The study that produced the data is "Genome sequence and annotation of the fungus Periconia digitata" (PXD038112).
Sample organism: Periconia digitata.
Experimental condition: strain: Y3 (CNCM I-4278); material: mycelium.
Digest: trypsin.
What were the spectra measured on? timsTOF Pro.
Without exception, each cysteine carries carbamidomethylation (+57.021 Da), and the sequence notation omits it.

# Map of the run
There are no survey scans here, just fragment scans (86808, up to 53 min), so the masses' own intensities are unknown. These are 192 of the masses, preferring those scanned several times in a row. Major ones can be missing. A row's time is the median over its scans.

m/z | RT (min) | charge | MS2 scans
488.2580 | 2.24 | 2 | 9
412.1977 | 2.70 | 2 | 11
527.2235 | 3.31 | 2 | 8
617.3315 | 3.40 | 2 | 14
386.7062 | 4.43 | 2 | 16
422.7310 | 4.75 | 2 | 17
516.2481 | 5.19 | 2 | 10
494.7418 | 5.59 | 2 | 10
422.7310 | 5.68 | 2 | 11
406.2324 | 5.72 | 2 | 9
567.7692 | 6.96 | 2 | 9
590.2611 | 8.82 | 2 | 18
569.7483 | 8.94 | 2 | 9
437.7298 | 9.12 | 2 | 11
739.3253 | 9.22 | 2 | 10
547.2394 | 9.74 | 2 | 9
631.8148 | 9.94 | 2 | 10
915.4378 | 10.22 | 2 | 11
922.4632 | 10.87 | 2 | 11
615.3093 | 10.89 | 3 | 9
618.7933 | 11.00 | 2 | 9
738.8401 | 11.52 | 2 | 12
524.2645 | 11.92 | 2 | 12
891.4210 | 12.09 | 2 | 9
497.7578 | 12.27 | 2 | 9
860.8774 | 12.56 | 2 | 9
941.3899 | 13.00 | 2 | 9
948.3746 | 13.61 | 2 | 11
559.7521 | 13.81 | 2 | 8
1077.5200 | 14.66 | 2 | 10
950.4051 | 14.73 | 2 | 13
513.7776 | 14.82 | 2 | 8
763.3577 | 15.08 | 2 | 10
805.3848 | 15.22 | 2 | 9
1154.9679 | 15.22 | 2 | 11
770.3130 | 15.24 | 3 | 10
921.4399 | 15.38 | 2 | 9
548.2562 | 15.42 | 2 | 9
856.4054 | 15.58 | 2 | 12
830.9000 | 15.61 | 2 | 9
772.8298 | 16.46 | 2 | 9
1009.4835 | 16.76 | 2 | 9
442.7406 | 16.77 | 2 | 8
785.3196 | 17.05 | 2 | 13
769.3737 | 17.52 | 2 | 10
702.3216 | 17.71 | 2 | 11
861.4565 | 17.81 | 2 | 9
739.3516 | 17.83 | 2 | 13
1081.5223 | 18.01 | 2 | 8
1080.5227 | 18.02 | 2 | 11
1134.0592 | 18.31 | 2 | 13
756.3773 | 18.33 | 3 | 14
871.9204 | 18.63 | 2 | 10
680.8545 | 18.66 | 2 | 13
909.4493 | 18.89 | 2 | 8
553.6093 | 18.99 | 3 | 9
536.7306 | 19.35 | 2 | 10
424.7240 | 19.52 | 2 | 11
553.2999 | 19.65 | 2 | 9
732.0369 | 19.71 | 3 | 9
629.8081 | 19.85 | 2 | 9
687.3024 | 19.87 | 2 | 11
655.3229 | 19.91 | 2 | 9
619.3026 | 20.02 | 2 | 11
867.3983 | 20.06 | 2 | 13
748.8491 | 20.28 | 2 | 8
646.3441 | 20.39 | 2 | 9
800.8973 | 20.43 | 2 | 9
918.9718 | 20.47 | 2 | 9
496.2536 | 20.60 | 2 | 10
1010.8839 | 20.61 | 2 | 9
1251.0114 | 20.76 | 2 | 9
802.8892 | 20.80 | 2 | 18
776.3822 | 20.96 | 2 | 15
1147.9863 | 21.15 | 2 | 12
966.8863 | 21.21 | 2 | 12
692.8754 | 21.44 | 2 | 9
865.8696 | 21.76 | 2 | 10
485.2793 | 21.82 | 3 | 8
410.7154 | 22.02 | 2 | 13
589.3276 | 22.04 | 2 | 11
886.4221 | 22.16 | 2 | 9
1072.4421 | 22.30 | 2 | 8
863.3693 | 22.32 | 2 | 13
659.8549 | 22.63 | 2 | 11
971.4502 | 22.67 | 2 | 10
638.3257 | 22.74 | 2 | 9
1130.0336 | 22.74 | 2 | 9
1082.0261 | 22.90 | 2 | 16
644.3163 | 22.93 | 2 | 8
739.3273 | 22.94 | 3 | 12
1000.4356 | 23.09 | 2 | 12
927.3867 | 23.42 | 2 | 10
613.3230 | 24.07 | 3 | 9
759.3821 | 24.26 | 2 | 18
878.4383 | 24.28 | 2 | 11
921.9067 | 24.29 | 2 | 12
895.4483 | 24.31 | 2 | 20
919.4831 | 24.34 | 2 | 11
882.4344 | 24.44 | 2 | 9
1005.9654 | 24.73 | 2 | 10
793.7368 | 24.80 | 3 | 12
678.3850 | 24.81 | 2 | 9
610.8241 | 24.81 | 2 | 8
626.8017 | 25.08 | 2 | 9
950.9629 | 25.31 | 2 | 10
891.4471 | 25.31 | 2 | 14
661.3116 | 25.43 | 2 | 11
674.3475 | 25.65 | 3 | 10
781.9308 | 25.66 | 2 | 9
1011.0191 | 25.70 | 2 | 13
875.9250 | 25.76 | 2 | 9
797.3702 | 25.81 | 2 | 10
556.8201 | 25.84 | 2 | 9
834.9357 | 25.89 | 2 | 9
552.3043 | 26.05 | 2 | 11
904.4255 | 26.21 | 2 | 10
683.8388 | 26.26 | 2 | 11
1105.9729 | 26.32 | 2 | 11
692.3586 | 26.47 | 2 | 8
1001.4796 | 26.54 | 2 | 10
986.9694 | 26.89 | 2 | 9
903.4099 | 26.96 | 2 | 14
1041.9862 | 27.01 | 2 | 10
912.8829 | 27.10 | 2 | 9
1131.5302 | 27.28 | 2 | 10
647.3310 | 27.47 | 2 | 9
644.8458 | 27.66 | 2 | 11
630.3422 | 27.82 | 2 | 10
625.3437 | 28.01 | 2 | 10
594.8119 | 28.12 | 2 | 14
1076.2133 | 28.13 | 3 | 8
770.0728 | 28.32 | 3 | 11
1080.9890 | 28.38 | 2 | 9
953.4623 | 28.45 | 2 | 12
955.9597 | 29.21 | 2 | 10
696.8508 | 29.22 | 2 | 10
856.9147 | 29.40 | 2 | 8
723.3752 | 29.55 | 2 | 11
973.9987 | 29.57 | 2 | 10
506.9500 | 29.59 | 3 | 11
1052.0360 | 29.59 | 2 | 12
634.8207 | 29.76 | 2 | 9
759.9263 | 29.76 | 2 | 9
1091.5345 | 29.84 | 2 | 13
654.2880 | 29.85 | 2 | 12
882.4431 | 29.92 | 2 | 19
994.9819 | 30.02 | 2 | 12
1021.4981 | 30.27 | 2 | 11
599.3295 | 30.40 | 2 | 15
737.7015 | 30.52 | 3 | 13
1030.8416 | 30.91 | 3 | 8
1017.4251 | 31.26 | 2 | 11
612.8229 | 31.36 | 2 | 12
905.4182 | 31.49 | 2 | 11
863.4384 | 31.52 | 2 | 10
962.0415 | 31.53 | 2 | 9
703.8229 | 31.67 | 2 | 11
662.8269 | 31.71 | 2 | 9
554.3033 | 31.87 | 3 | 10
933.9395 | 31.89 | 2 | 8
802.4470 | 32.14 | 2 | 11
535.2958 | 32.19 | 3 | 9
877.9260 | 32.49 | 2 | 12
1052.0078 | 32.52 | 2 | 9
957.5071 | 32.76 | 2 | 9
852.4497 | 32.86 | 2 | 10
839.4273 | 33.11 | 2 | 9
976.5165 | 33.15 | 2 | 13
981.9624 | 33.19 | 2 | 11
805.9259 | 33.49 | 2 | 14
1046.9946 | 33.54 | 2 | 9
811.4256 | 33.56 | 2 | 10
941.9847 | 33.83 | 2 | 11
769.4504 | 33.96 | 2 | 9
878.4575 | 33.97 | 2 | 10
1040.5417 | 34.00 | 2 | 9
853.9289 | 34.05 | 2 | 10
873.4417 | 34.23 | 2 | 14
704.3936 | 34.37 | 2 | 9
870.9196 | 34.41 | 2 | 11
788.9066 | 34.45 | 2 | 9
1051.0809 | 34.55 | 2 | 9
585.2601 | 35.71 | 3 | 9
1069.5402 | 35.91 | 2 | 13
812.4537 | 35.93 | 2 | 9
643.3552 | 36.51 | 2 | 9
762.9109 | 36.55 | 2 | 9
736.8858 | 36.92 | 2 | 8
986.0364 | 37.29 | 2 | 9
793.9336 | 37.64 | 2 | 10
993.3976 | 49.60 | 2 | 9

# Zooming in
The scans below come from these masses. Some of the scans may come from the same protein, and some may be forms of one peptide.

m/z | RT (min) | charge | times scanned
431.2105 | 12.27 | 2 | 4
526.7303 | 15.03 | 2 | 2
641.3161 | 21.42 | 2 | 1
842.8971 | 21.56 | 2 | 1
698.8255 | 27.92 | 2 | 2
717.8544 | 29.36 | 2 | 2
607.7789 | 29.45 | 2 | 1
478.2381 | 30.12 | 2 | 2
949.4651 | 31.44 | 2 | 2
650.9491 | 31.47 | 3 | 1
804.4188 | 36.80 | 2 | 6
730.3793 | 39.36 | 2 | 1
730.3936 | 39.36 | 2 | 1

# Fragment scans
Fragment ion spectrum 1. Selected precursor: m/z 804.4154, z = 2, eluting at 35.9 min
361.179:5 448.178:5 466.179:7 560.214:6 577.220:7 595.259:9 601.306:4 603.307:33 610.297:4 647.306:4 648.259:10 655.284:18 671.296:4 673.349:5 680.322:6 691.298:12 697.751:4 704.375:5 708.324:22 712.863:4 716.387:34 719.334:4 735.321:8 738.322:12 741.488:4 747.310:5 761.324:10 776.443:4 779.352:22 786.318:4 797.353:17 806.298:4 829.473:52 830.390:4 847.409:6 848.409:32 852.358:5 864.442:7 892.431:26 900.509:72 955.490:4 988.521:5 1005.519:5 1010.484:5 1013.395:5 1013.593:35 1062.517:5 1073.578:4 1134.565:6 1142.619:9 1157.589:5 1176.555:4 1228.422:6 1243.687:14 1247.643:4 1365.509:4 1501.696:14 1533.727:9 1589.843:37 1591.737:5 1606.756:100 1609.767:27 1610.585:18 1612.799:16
Candidates:
  SNYTELALIELGER, near certain, 99%
From: Het-C-domain-containing protein (PDIGIT_LOCUS12639, A0A9W4UNZ0)
Peak identities:
  361.179 y3+
  603.307 y5+
  716.387 y6+
  829.473 y7+
  900.509 y8+
  1013.593 y9+
  1142.619 y10+
  1243.687 y11+
  708.324 b6+
  779.352 b7+
  892.431 b8+
  1005.519 b9+
  1134.565 b10+
  1247.643 b11+
  448.178 b4-H2O+
  577.220 b5-H2O+
  691.298 b6-NH3+
  680.322 a6+
  864.442 a8+

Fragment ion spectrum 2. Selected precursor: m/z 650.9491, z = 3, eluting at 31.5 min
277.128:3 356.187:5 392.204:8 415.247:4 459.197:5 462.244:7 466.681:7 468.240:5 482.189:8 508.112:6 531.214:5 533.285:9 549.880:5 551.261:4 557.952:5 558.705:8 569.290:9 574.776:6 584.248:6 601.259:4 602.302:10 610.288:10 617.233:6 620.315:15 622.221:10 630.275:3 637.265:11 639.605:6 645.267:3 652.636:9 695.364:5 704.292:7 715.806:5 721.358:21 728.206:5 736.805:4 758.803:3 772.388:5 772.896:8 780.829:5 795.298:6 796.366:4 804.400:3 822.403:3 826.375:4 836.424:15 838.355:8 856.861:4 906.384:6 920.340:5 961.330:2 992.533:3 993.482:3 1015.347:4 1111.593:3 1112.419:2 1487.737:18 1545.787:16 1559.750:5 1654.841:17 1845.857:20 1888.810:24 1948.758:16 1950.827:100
Candidates:
  NYIASEDLGITTSAGMVR + an iron(III) ion in place of three protons (+52.911 Da) (site open), toss-up, 40%
From: Het-C-domain-containing protein (PDIGIT_LOCUS12639, A0A9W4UNZ0), if the peptide is right
Peak identities:
  462.244 y4+
  533.285 y5+
  620.315 y6+
  721.358 y7+
  822.403 y8+
  468.240 y9++
  992.533 y10+
  637.265 y12++
  780.829 y15++
  602.302 y6-H2O+
  804.400 y8-H2O+
  736.805 y14-NH3++
  1112.419 b10-NH3+
  645.267 precursor-NH3+++
  1950.827 precursor+

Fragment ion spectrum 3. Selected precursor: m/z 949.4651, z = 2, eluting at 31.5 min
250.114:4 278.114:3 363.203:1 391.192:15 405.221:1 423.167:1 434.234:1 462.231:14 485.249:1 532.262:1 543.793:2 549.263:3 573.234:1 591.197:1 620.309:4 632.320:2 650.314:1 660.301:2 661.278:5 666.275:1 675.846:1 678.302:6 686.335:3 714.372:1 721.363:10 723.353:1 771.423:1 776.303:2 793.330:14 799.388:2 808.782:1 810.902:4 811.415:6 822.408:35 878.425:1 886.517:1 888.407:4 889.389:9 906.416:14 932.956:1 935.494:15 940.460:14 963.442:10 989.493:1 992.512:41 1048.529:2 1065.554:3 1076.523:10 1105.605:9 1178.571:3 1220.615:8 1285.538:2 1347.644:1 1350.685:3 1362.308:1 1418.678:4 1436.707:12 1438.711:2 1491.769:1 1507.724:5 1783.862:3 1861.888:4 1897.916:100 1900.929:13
Candidates:
  NYIASEDLGITTSAGMVR, near certain, 99%
From: Het-C-domain-containing protein (PDIGIT_LOCUS12639, A0A9W4UNZ0)
Peak identities:
  405.221 y3+
  620.309 y6+
  721.363 y7+
  822.408 y8+
  935.494 y9+
  992.512 y10+
  1105.605 y11+
  1220.615 y12+
  1507.724 y15+
  810.902 y16++
  1783.862 y17+
  278.114 b2+
  391.192 b3+
  462.231 b4+
  549.263 b5+
  678.302 b6+
  793.330 b7+
  906.416 b8+
  963.442 b9+
  1076.523 b10+
  1436.707 b14+
  660.301 b6-H2O+
  661.278 b6-NH3+
  776.303 b7-NH3+
  888.407 b8-H2O+
  889.389 b8-NH3+
  1347.644 b13-H2O+
  1418.678 b14-H2O+
  250.114 a2+
  363.203 a3+
  434.234 a4+
  650.314 a6+
  878.425 a8+
  1048.529 a10+
  940.460 precursor-H2O++
  1897.916 precursor+

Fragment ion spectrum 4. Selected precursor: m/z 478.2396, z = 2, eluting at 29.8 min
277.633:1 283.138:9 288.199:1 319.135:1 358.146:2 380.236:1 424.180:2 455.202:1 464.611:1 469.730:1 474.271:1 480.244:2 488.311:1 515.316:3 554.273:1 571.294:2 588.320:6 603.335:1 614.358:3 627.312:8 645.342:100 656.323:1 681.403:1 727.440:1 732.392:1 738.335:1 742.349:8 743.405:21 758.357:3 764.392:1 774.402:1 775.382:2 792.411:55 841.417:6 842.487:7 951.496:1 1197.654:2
Candidates:
  YFGNWLR, near certain, 98%
From: Het-C-domain-containing protein (PDIGIT_LOCUS12639, A0A9W4UNZ0)
Peak identities:
  288.199 y2+
  588.320 y4+
  645.342 y5+
  792.411 y6+
  571.294 y4-NH3+
  775.382 y6-NH3+
  469.730 precursor-NH3++

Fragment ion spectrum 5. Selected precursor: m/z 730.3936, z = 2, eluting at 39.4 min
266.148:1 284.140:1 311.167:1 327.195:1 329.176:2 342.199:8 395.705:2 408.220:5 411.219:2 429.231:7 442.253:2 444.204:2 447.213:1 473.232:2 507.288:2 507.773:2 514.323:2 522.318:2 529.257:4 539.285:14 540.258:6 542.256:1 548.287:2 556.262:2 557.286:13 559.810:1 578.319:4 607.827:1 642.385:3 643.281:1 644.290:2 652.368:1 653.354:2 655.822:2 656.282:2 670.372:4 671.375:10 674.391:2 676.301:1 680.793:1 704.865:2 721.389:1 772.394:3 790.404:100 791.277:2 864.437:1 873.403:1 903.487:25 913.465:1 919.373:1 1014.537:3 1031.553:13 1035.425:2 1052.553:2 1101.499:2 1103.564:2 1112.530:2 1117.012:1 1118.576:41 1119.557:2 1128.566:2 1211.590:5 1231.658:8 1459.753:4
Candidates:
  DLLSQLPDGIFGGK, near certain, 99%
From: Het-C-domain-containing protein (PDIGIT_LOCUS12639, A0A9W4UNZ0)
Peak identities:
  408.220 y4+
  578.319 y6+
  790.404 y8+
  395.705 y8++
  903.487 y9+
  1031.553 y10+
  1118.576 y11+
  1231.658 y12+
  342.199 b3+
  429.231 b4+
  557.286 b5+
  670.372 b6+
  1052.553 b10+
  772.394 y8-H2O+
  411.219 b4-H2O+
  540.258 b5-NH3+
  864.437 b8-H2O+
  721.389 precursor-H2O++

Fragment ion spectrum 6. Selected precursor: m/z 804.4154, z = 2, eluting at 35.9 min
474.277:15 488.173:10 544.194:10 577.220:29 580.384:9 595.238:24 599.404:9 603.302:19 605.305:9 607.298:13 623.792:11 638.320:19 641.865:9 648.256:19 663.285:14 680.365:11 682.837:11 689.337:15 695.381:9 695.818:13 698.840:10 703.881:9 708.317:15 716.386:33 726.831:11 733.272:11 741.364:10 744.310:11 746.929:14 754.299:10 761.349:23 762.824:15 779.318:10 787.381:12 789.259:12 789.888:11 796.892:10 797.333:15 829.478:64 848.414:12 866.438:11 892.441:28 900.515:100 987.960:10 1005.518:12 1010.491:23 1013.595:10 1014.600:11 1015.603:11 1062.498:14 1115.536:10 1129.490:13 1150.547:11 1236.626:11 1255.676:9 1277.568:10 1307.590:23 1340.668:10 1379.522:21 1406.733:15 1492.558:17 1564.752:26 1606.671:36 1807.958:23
The same precursor as scan 1 and at about the same time. Shared peaks include scan 1's b6+, b8+, b9+, y5+, y6+, y7+, y8+ and y9+.
Candidates:
  SNYTELALIELGER, very likely, 90%
From: Het-C-domain-containing protein (PDIGIT_LOCUS12639, A0A9W4UNZ0)
Peak identities:
  603.302 y5+
  716.386 y6+
  829.478 y7+
  900.515 y8+
  1013.595 y9+
  1406.733 y12+
  703.881 y12++
  595.238 b5+
  708.317 b6+
  892.441 b8+
  1005.518 b9+
  577.220 b5-H2O+
  761.349 b7-H2O+
  1014.600 y9+ iso1
  1015.603 y9+ iso2

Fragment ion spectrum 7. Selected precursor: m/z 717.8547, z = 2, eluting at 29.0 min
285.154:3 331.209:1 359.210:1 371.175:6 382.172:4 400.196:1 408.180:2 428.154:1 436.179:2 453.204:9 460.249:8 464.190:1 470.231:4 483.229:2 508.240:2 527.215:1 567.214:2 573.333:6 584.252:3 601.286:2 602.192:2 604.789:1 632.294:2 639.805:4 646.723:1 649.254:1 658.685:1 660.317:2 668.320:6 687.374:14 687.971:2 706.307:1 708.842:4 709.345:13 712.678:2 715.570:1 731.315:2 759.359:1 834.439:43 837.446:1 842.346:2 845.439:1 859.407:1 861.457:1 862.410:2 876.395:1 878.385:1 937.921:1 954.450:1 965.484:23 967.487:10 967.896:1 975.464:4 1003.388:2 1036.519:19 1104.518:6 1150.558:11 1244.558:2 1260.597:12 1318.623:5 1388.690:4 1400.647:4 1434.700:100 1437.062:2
Candidates:
  VGQNAMFNIEGVR, near certain, 99%
From: Het-C-domain-containing protein (PDIGIT_LOCUS12639, A0A9W4UNZ0)
Peak identities:
  331.209 y3+
  460.249 y4+
  573.333 y5+
  687.374 y6+
  834.439 y7+
  965.484 y8+
  1036.519 y9+
  1150.558 y10+
  639.805 y11++
  668.320 y12++
  285.154 b3+
  470.231 b5+
  975.464 b9+
  1104.518 b10+
  1260.597 b12+
  1318.623 y12-NH3+
  382.172 b4-NH3+
  453.204 b5-NH3+
  584.252 b6-NH3+
  731.315 b7-NH3+
  708.842 precursor-H2O++
  709.345 precursor-NH3++
  1434.700 precursor+
  464.190 internal NAMF

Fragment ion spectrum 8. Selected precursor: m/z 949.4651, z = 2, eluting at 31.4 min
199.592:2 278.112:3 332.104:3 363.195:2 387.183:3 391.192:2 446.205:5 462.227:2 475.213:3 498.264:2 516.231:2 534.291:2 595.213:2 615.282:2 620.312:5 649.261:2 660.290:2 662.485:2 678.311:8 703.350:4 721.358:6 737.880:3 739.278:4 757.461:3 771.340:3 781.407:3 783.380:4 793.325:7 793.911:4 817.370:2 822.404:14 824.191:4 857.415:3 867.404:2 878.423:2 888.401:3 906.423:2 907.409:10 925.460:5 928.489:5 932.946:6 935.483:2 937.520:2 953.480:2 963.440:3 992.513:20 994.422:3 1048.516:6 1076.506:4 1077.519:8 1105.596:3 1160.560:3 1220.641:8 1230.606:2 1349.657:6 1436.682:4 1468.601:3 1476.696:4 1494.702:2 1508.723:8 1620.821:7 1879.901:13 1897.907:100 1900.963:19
The same precursor as scan 3 and at about the same time. Shared peaks include scan 3's b14+, y6+, y7+, y8+, y9+, y10+, y11+ and y12+.
Candidates:
  NYIASEDLGITTSAGMVR, near certain, 99%
From: Het-C-domain-containing protein (PDIGIT_LOCUS12639, A0A9W4UNZ0)
Peak identities:
  620.312 y6+
  721.358 y7+
  822.404 y8+
  935.483 y9+
  992.513 y10+
  1105.596 y11+
  1220.641 y12+
  1349.657 y13+
  1620.821 y16+
  278.112 b2+
  391.192 b3+
  462.227 b4+
  678.311 b6+
  793.325 b7+
  906.423 b8+
  963.440 b9+
  1076.506 b10+
  1436.682 b14+
  703.350 y7-H2O+
  660.290 b6-H2O+
  888.401 b8-H2O+
  1160.560 b11-NH3+
  1476.696 b15-NH3+
  363.195 a3+
  878.423 a8+
  1048.516 a10+
  1897.907 precursor+
  332.104 internal SED

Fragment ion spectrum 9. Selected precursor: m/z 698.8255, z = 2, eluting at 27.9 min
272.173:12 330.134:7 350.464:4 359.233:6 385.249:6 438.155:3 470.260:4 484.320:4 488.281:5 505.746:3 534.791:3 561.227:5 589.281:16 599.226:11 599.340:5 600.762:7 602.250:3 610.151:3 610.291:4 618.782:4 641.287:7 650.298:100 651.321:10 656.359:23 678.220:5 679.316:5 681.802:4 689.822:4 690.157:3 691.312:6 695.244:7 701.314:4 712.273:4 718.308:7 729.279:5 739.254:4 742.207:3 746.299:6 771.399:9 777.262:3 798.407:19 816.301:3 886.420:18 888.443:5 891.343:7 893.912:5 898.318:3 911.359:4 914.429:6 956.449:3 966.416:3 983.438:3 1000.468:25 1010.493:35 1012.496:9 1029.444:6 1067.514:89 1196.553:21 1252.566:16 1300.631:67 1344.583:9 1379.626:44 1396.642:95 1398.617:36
Candidates:
  SGGQGPDFYEALR, near certain, 99%
From: Het-C-domain-containing protein (PDIGIT_LOCUS12639, A0A9W4UNZ0)
Peak identities:
  359.233 y3+
  488.281 y4+
  798.407 y6+
  1010.493 y8+
  505.746 y8++
  1067.514 y9+
  1252.566 y11+
  330.134 b4+
  599.226 b7+
  746.299 b8+
  470.260 y4-H2O+
  589.281 y10-H2O++
  729.279 b8-NH3+
  891.343 b9-H2O+
  718.308 a8+
  689.822 precursor-H2O++
  1396.642 precursor+

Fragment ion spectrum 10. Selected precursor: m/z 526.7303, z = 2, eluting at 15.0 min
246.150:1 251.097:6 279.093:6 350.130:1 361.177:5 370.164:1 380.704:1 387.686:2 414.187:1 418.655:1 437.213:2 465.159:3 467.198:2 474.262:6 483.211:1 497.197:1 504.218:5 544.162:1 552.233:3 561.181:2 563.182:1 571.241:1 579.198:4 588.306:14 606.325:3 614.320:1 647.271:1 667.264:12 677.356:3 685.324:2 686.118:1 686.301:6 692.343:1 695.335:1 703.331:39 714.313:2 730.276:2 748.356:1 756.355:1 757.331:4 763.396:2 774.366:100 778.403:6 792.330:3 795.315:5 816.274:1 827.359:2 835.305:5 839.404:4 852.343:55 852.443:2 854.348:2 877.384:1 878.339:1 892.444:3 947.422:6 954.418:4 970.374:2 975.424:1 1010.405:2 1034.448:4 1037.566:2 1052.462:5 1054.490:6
Candidates:
  DYADNIDAR, near certain, 99%
From: Het-C-domain-containing protein (PDIGIT_LOCUS12639, A0A9W4UNZ0)
Peak identities:
  246.150 y2+
  361.177 y3+
  474.262 y4+
  588.306 y5+
  703.331 y6+
  774.366 y7+
  387.686 y7++
  279.093 b2+
  350.130 b3+
  465.159 b4+
  579.198 b5+
  878.339 b8+
  685.324 y6-H2O+
  686.301 y6-NH3+
  756.355 y7-H2O+
  757.331 y7-NH3+
  561.181 b5-H2O+
  251.097 a2+

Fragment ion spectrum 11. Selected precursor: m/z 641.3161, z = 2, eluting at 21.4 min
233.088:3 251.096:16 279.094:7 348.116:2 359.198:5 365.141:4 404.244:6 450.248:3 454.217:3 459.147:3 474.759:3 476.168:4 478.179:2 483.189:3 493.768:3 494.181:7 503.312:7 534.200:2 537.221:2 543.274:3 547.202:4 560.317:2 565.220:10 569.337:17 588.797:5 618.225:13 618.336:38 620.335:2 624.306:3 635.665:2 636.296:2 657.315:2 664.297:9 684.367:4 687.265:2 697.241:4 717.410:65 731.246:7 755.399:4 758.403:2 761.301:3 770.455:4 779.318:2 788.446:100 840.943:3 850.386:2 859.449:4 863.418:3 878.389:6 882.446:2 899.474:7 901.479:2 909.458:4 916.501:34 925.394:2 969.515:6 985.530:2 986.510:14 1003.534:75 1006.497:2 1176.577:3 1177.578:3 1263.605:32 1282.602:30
Candidates:
  DYSQAVDVGTVK, near certain, 99%
From: Het-C-domain-containing protein (PDIGIT_LOCUS12639, A0A9W4UNZ0)
Peak identities:
  404.244 y4+
  503.312 y5+
  618.336 y6+
  717.410 y7+
  788.446 y8+
  916.501 y9+
  1003.534 y10+
  279.094 b2+
  494.181 b4+
  565.220 b5+
  664.297 b6+
  779.318 b7+
  878.389 b8+
  899.474 y9-NH3+
  450.248 y9-NH3++
  985.530 y10-H2O+
  986.510 y10-NH3+
  493.768 y10-NH3++
  348.116 b3-H2O+
  476.168 b4-H2O+
  547.202 b5-H2O+
  761.301 b7-H2O+
  251.096 a2+
  636.296 a6+
  850.386 a8+

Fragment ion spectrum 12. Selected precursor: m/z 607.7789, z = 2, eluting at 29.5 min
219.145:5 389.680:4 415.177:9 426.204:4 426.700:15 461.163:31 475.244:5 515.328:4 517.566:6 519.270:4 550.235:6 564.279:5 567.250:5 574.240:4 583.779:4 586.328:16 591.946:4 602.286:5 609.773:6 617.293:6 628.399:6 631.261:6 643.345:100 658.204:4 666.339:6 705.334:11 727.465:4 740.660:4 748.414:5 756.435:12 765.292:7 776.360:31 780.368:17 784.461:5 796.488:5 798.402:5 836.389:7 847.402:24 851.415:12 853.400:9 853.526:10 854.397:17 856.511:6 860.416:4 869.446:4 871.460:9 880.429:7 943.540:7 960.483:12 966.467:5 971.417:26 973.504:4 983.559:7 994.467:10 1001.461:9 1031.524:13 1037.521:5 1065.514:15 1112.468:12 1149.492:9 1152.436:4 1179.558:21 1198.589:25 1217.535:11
Candidates:
  DVFPHVGQNAM, likely, 65%
From: Het-C-domain-containing protein (PDIGIT_LOCUS12639, A0A9W4UNZ0), if the peptide is right
Peak identities:
  853.400 y8+
  880.429 b8+
  994.467 b9+
  1065.514 b10+
  1037.521 a10+

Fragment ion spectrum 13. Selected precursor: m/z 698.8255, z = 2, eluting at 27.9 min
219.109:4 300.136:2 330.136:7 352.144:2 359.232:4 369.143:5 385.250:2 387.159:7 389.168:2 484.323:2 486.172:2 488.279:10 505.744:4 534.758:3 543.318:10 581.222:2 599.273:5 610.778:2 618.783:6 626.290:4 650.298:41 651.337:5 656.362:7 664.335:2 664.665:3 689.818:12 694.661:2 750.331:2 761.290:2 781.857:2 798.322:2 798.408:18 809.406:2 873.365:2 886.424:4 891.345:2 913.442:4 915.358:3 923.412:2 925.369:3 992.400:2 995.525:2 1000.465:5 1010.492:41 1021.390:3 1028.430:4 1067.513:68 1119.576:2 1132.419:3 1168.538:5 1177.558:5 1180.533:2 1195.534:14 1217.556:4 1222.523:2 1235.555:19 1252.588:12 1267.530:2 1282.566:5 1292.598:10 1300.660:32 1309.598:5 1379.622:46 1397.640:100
Same precursor as scan 9 and at about the same time. Recurring here: scan 9's b4+, y3+, y4+, y6+, y8+, y8++, y9+ and y11+.
Candidates:
  SGGQGPDFYEALR, near certain, 99%
From: Het-C-domain-containing protein (PDIGIT_LOCUS12639, A0A9W4UNZ0)
Peak identities:
  359.232 y3+
  488.279 y4+
  651.337 y5+
  798.408 y6+
  913.442 y7+
  1010.492 y8+
  505.744 y8++
  1067.513 y9+
  1252.588 y11+
  1309.598 y12+
  330.136 b4+
  387.159 b5+
  1222.523 b12+
  1177.558 y10-H2O+
  1235.555 y11-NH3+
  1292.598 y12-NH3+
  369.143 b5-H2O+
  581.222 b7-H2O+
  891.345 b9-H2O+
  1021.390 b10-NH3+
  689.818 precursor-H2O++

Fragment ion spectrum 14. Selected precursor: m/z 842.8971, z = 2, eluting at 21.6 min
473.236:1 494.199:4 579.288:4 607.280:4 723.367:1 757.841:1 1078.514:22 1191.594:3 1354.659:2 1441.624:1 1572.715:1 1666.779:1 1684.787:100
Candidates:
  LGCYLPEEHIDNPK, near certain, 99%
From: Het-C-domain-containing protein (PDIGIT_LOCUS12639, A0A9W4UNZ0)
Peak identities:
  473.236 y4+
  723.367 y6+
  1078.514 y9+
  1191.594 y10+
  1354.659 y11+
  757.841 y12++
  494.199 b4+
  607.280 b5+
  1441.624 b12+
  579.288 a5+
  1684.787 precursor+

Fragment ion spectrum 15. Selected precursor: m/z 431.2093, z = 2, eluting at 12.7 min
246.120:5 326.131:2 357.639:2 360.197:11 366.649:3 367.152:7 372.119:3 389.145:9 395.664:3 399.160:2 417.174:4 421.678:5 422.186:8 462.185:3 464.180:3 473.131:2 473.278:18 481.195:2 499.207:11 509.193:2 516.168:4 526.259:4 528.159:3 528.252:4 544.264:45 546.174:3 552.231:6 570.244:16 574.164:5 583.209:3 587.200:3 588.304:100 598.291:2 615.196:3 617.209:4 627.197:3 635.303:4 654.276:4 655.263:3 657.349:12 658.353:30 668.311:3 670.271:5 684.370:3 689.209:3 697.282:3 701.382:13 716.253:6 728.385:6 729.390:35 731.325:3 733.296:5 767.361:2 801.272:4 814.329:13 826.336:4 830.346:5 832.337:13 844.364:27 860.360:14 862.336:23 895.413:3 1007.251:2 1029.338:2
Candidates:
  CIDLGQR, likely, 65%
From: Het-C-domain-containing protein (PDIGIT_LOCUS12639, A0A9W4UNZ0), if the peptide is right
Peak identities:
  360.197 y3+
  473.278 y4+
  588.304 y5+
  701.382 y6+
  389.145 b3+

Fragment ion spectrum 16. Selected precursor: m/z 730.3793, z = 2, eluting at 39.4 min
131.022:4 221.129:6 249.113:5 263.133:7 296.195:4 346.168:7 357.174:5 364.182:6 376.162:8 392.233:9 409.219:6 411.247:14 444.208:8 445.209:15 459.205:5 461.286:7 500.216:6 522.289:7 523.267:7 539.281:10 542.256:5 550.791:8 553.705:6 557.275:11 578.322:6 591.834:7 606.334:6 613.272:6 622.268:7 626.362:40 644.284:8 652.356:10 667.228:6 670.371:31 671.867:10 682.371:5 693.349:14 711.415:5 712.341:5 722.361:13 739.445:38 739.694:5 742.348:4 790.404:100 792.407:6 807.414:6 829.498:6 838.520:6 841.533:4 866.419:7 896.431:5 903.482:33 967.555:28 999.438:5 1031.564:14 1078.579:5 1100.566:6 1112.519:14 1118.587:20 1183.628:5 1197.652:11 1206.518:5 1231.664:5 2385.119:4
The same precursor as scan 5 and at about the same time. The peaks in common include scan 5's b6+, y6+, y8+, y9+, y10+, y11+ and y12+.
Candidates:
  DLLSQLPDGIFGGK, near certain, 99%
From: Het-C-domain-containing protein (PDIGIT_LOCUS12639, A0A9W4UNZ0)
Peak identities:
  578.322 y6+
  693.349 y7+
  790.404 y8+
  903.482 y9+
  1031.564 y10+
  1118.587 y11+
  1231.664 y12+
  670.371 b6+
  1100.566 y11-H2O+
  550.791 y11-H2O++
  539.281 b5-H2O+
  652.356 b6-H2O+

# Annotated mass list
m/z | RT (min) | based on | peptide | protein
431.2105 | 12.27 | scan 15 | CIDLGQR (uncertain) | Het-C-domain-containing protein (A0A9W4UNZ0), if the peptide is right
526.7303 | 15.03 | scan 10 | DYADNIDAR | Het-C-domain-containing protein (A0A9W4UNZ0)
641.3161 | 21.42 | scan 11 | DYSQAVDVGTVK | Het-C-domain-containing protein (A0A9W4UNZ0)
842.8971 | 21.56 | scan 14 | LGCYLPEEHIDNPK | Het-C-domain-containing protein (A0A9W4UNZ0)
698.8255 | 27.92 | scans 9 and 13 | SGGQGPDFYEALR | Het-C-domain-containing protein (A0A9W4UNZ0)
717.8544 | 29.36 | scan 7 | VGQNAMFNIEGVR | Het-C-domain-containing protein (A0A9W4UNZ0)
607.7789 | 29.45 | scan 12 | DVFPHVGQNAM (uncertain) | Het-C-domain-containing protein (A0A9W4UNZ0), if the peptide is right
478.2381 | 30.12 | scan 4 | YFGNWLR | Het-C-domain-containing protein (A0A9W4UNZ0)
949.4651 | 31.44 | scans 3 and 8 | NYIASEDLGITTSAGMVR | Het-C-domain-containing protein (A0A9W4UNZ0)
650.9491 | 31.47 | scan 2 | NYIASEDLGITTSAGMVR, carrying an iron(III) ion in place of three protons (+52.911 Da) at an undetermined site (only a guess) | Het-C-domain-containing protein (A0A9W4UNZ0), if the peptide is right
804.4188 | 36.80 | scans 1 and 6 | SNYTELALIELGER | Het-C-domain-containing protein (A0A9W4UNZ0)
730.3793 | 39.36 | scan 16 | DLLSQLPDGIFGGK | Het-C-domain-containing protein (A0A9W4UNZ0)
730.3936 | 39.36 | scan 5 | DLLSQLPDGIFGGK | Het-C-domain-containing protein (A0A9W4UNZ0)

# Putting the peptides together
- Scans 1, 3, 4, 5, 6, 7, 8, 9, 10, 11, 13, 14 and 16: 9 peptides of Het-C-domain-containing protein (PDIGIT_LOCUS12639, A0A9W4UNZ0). These scans cover residues 76-94, 127-149, 175-192, 205-217, 233-246, 252-264 and 318-331 of its 980 residues. Scans 2, 12 and 15 may belong here too.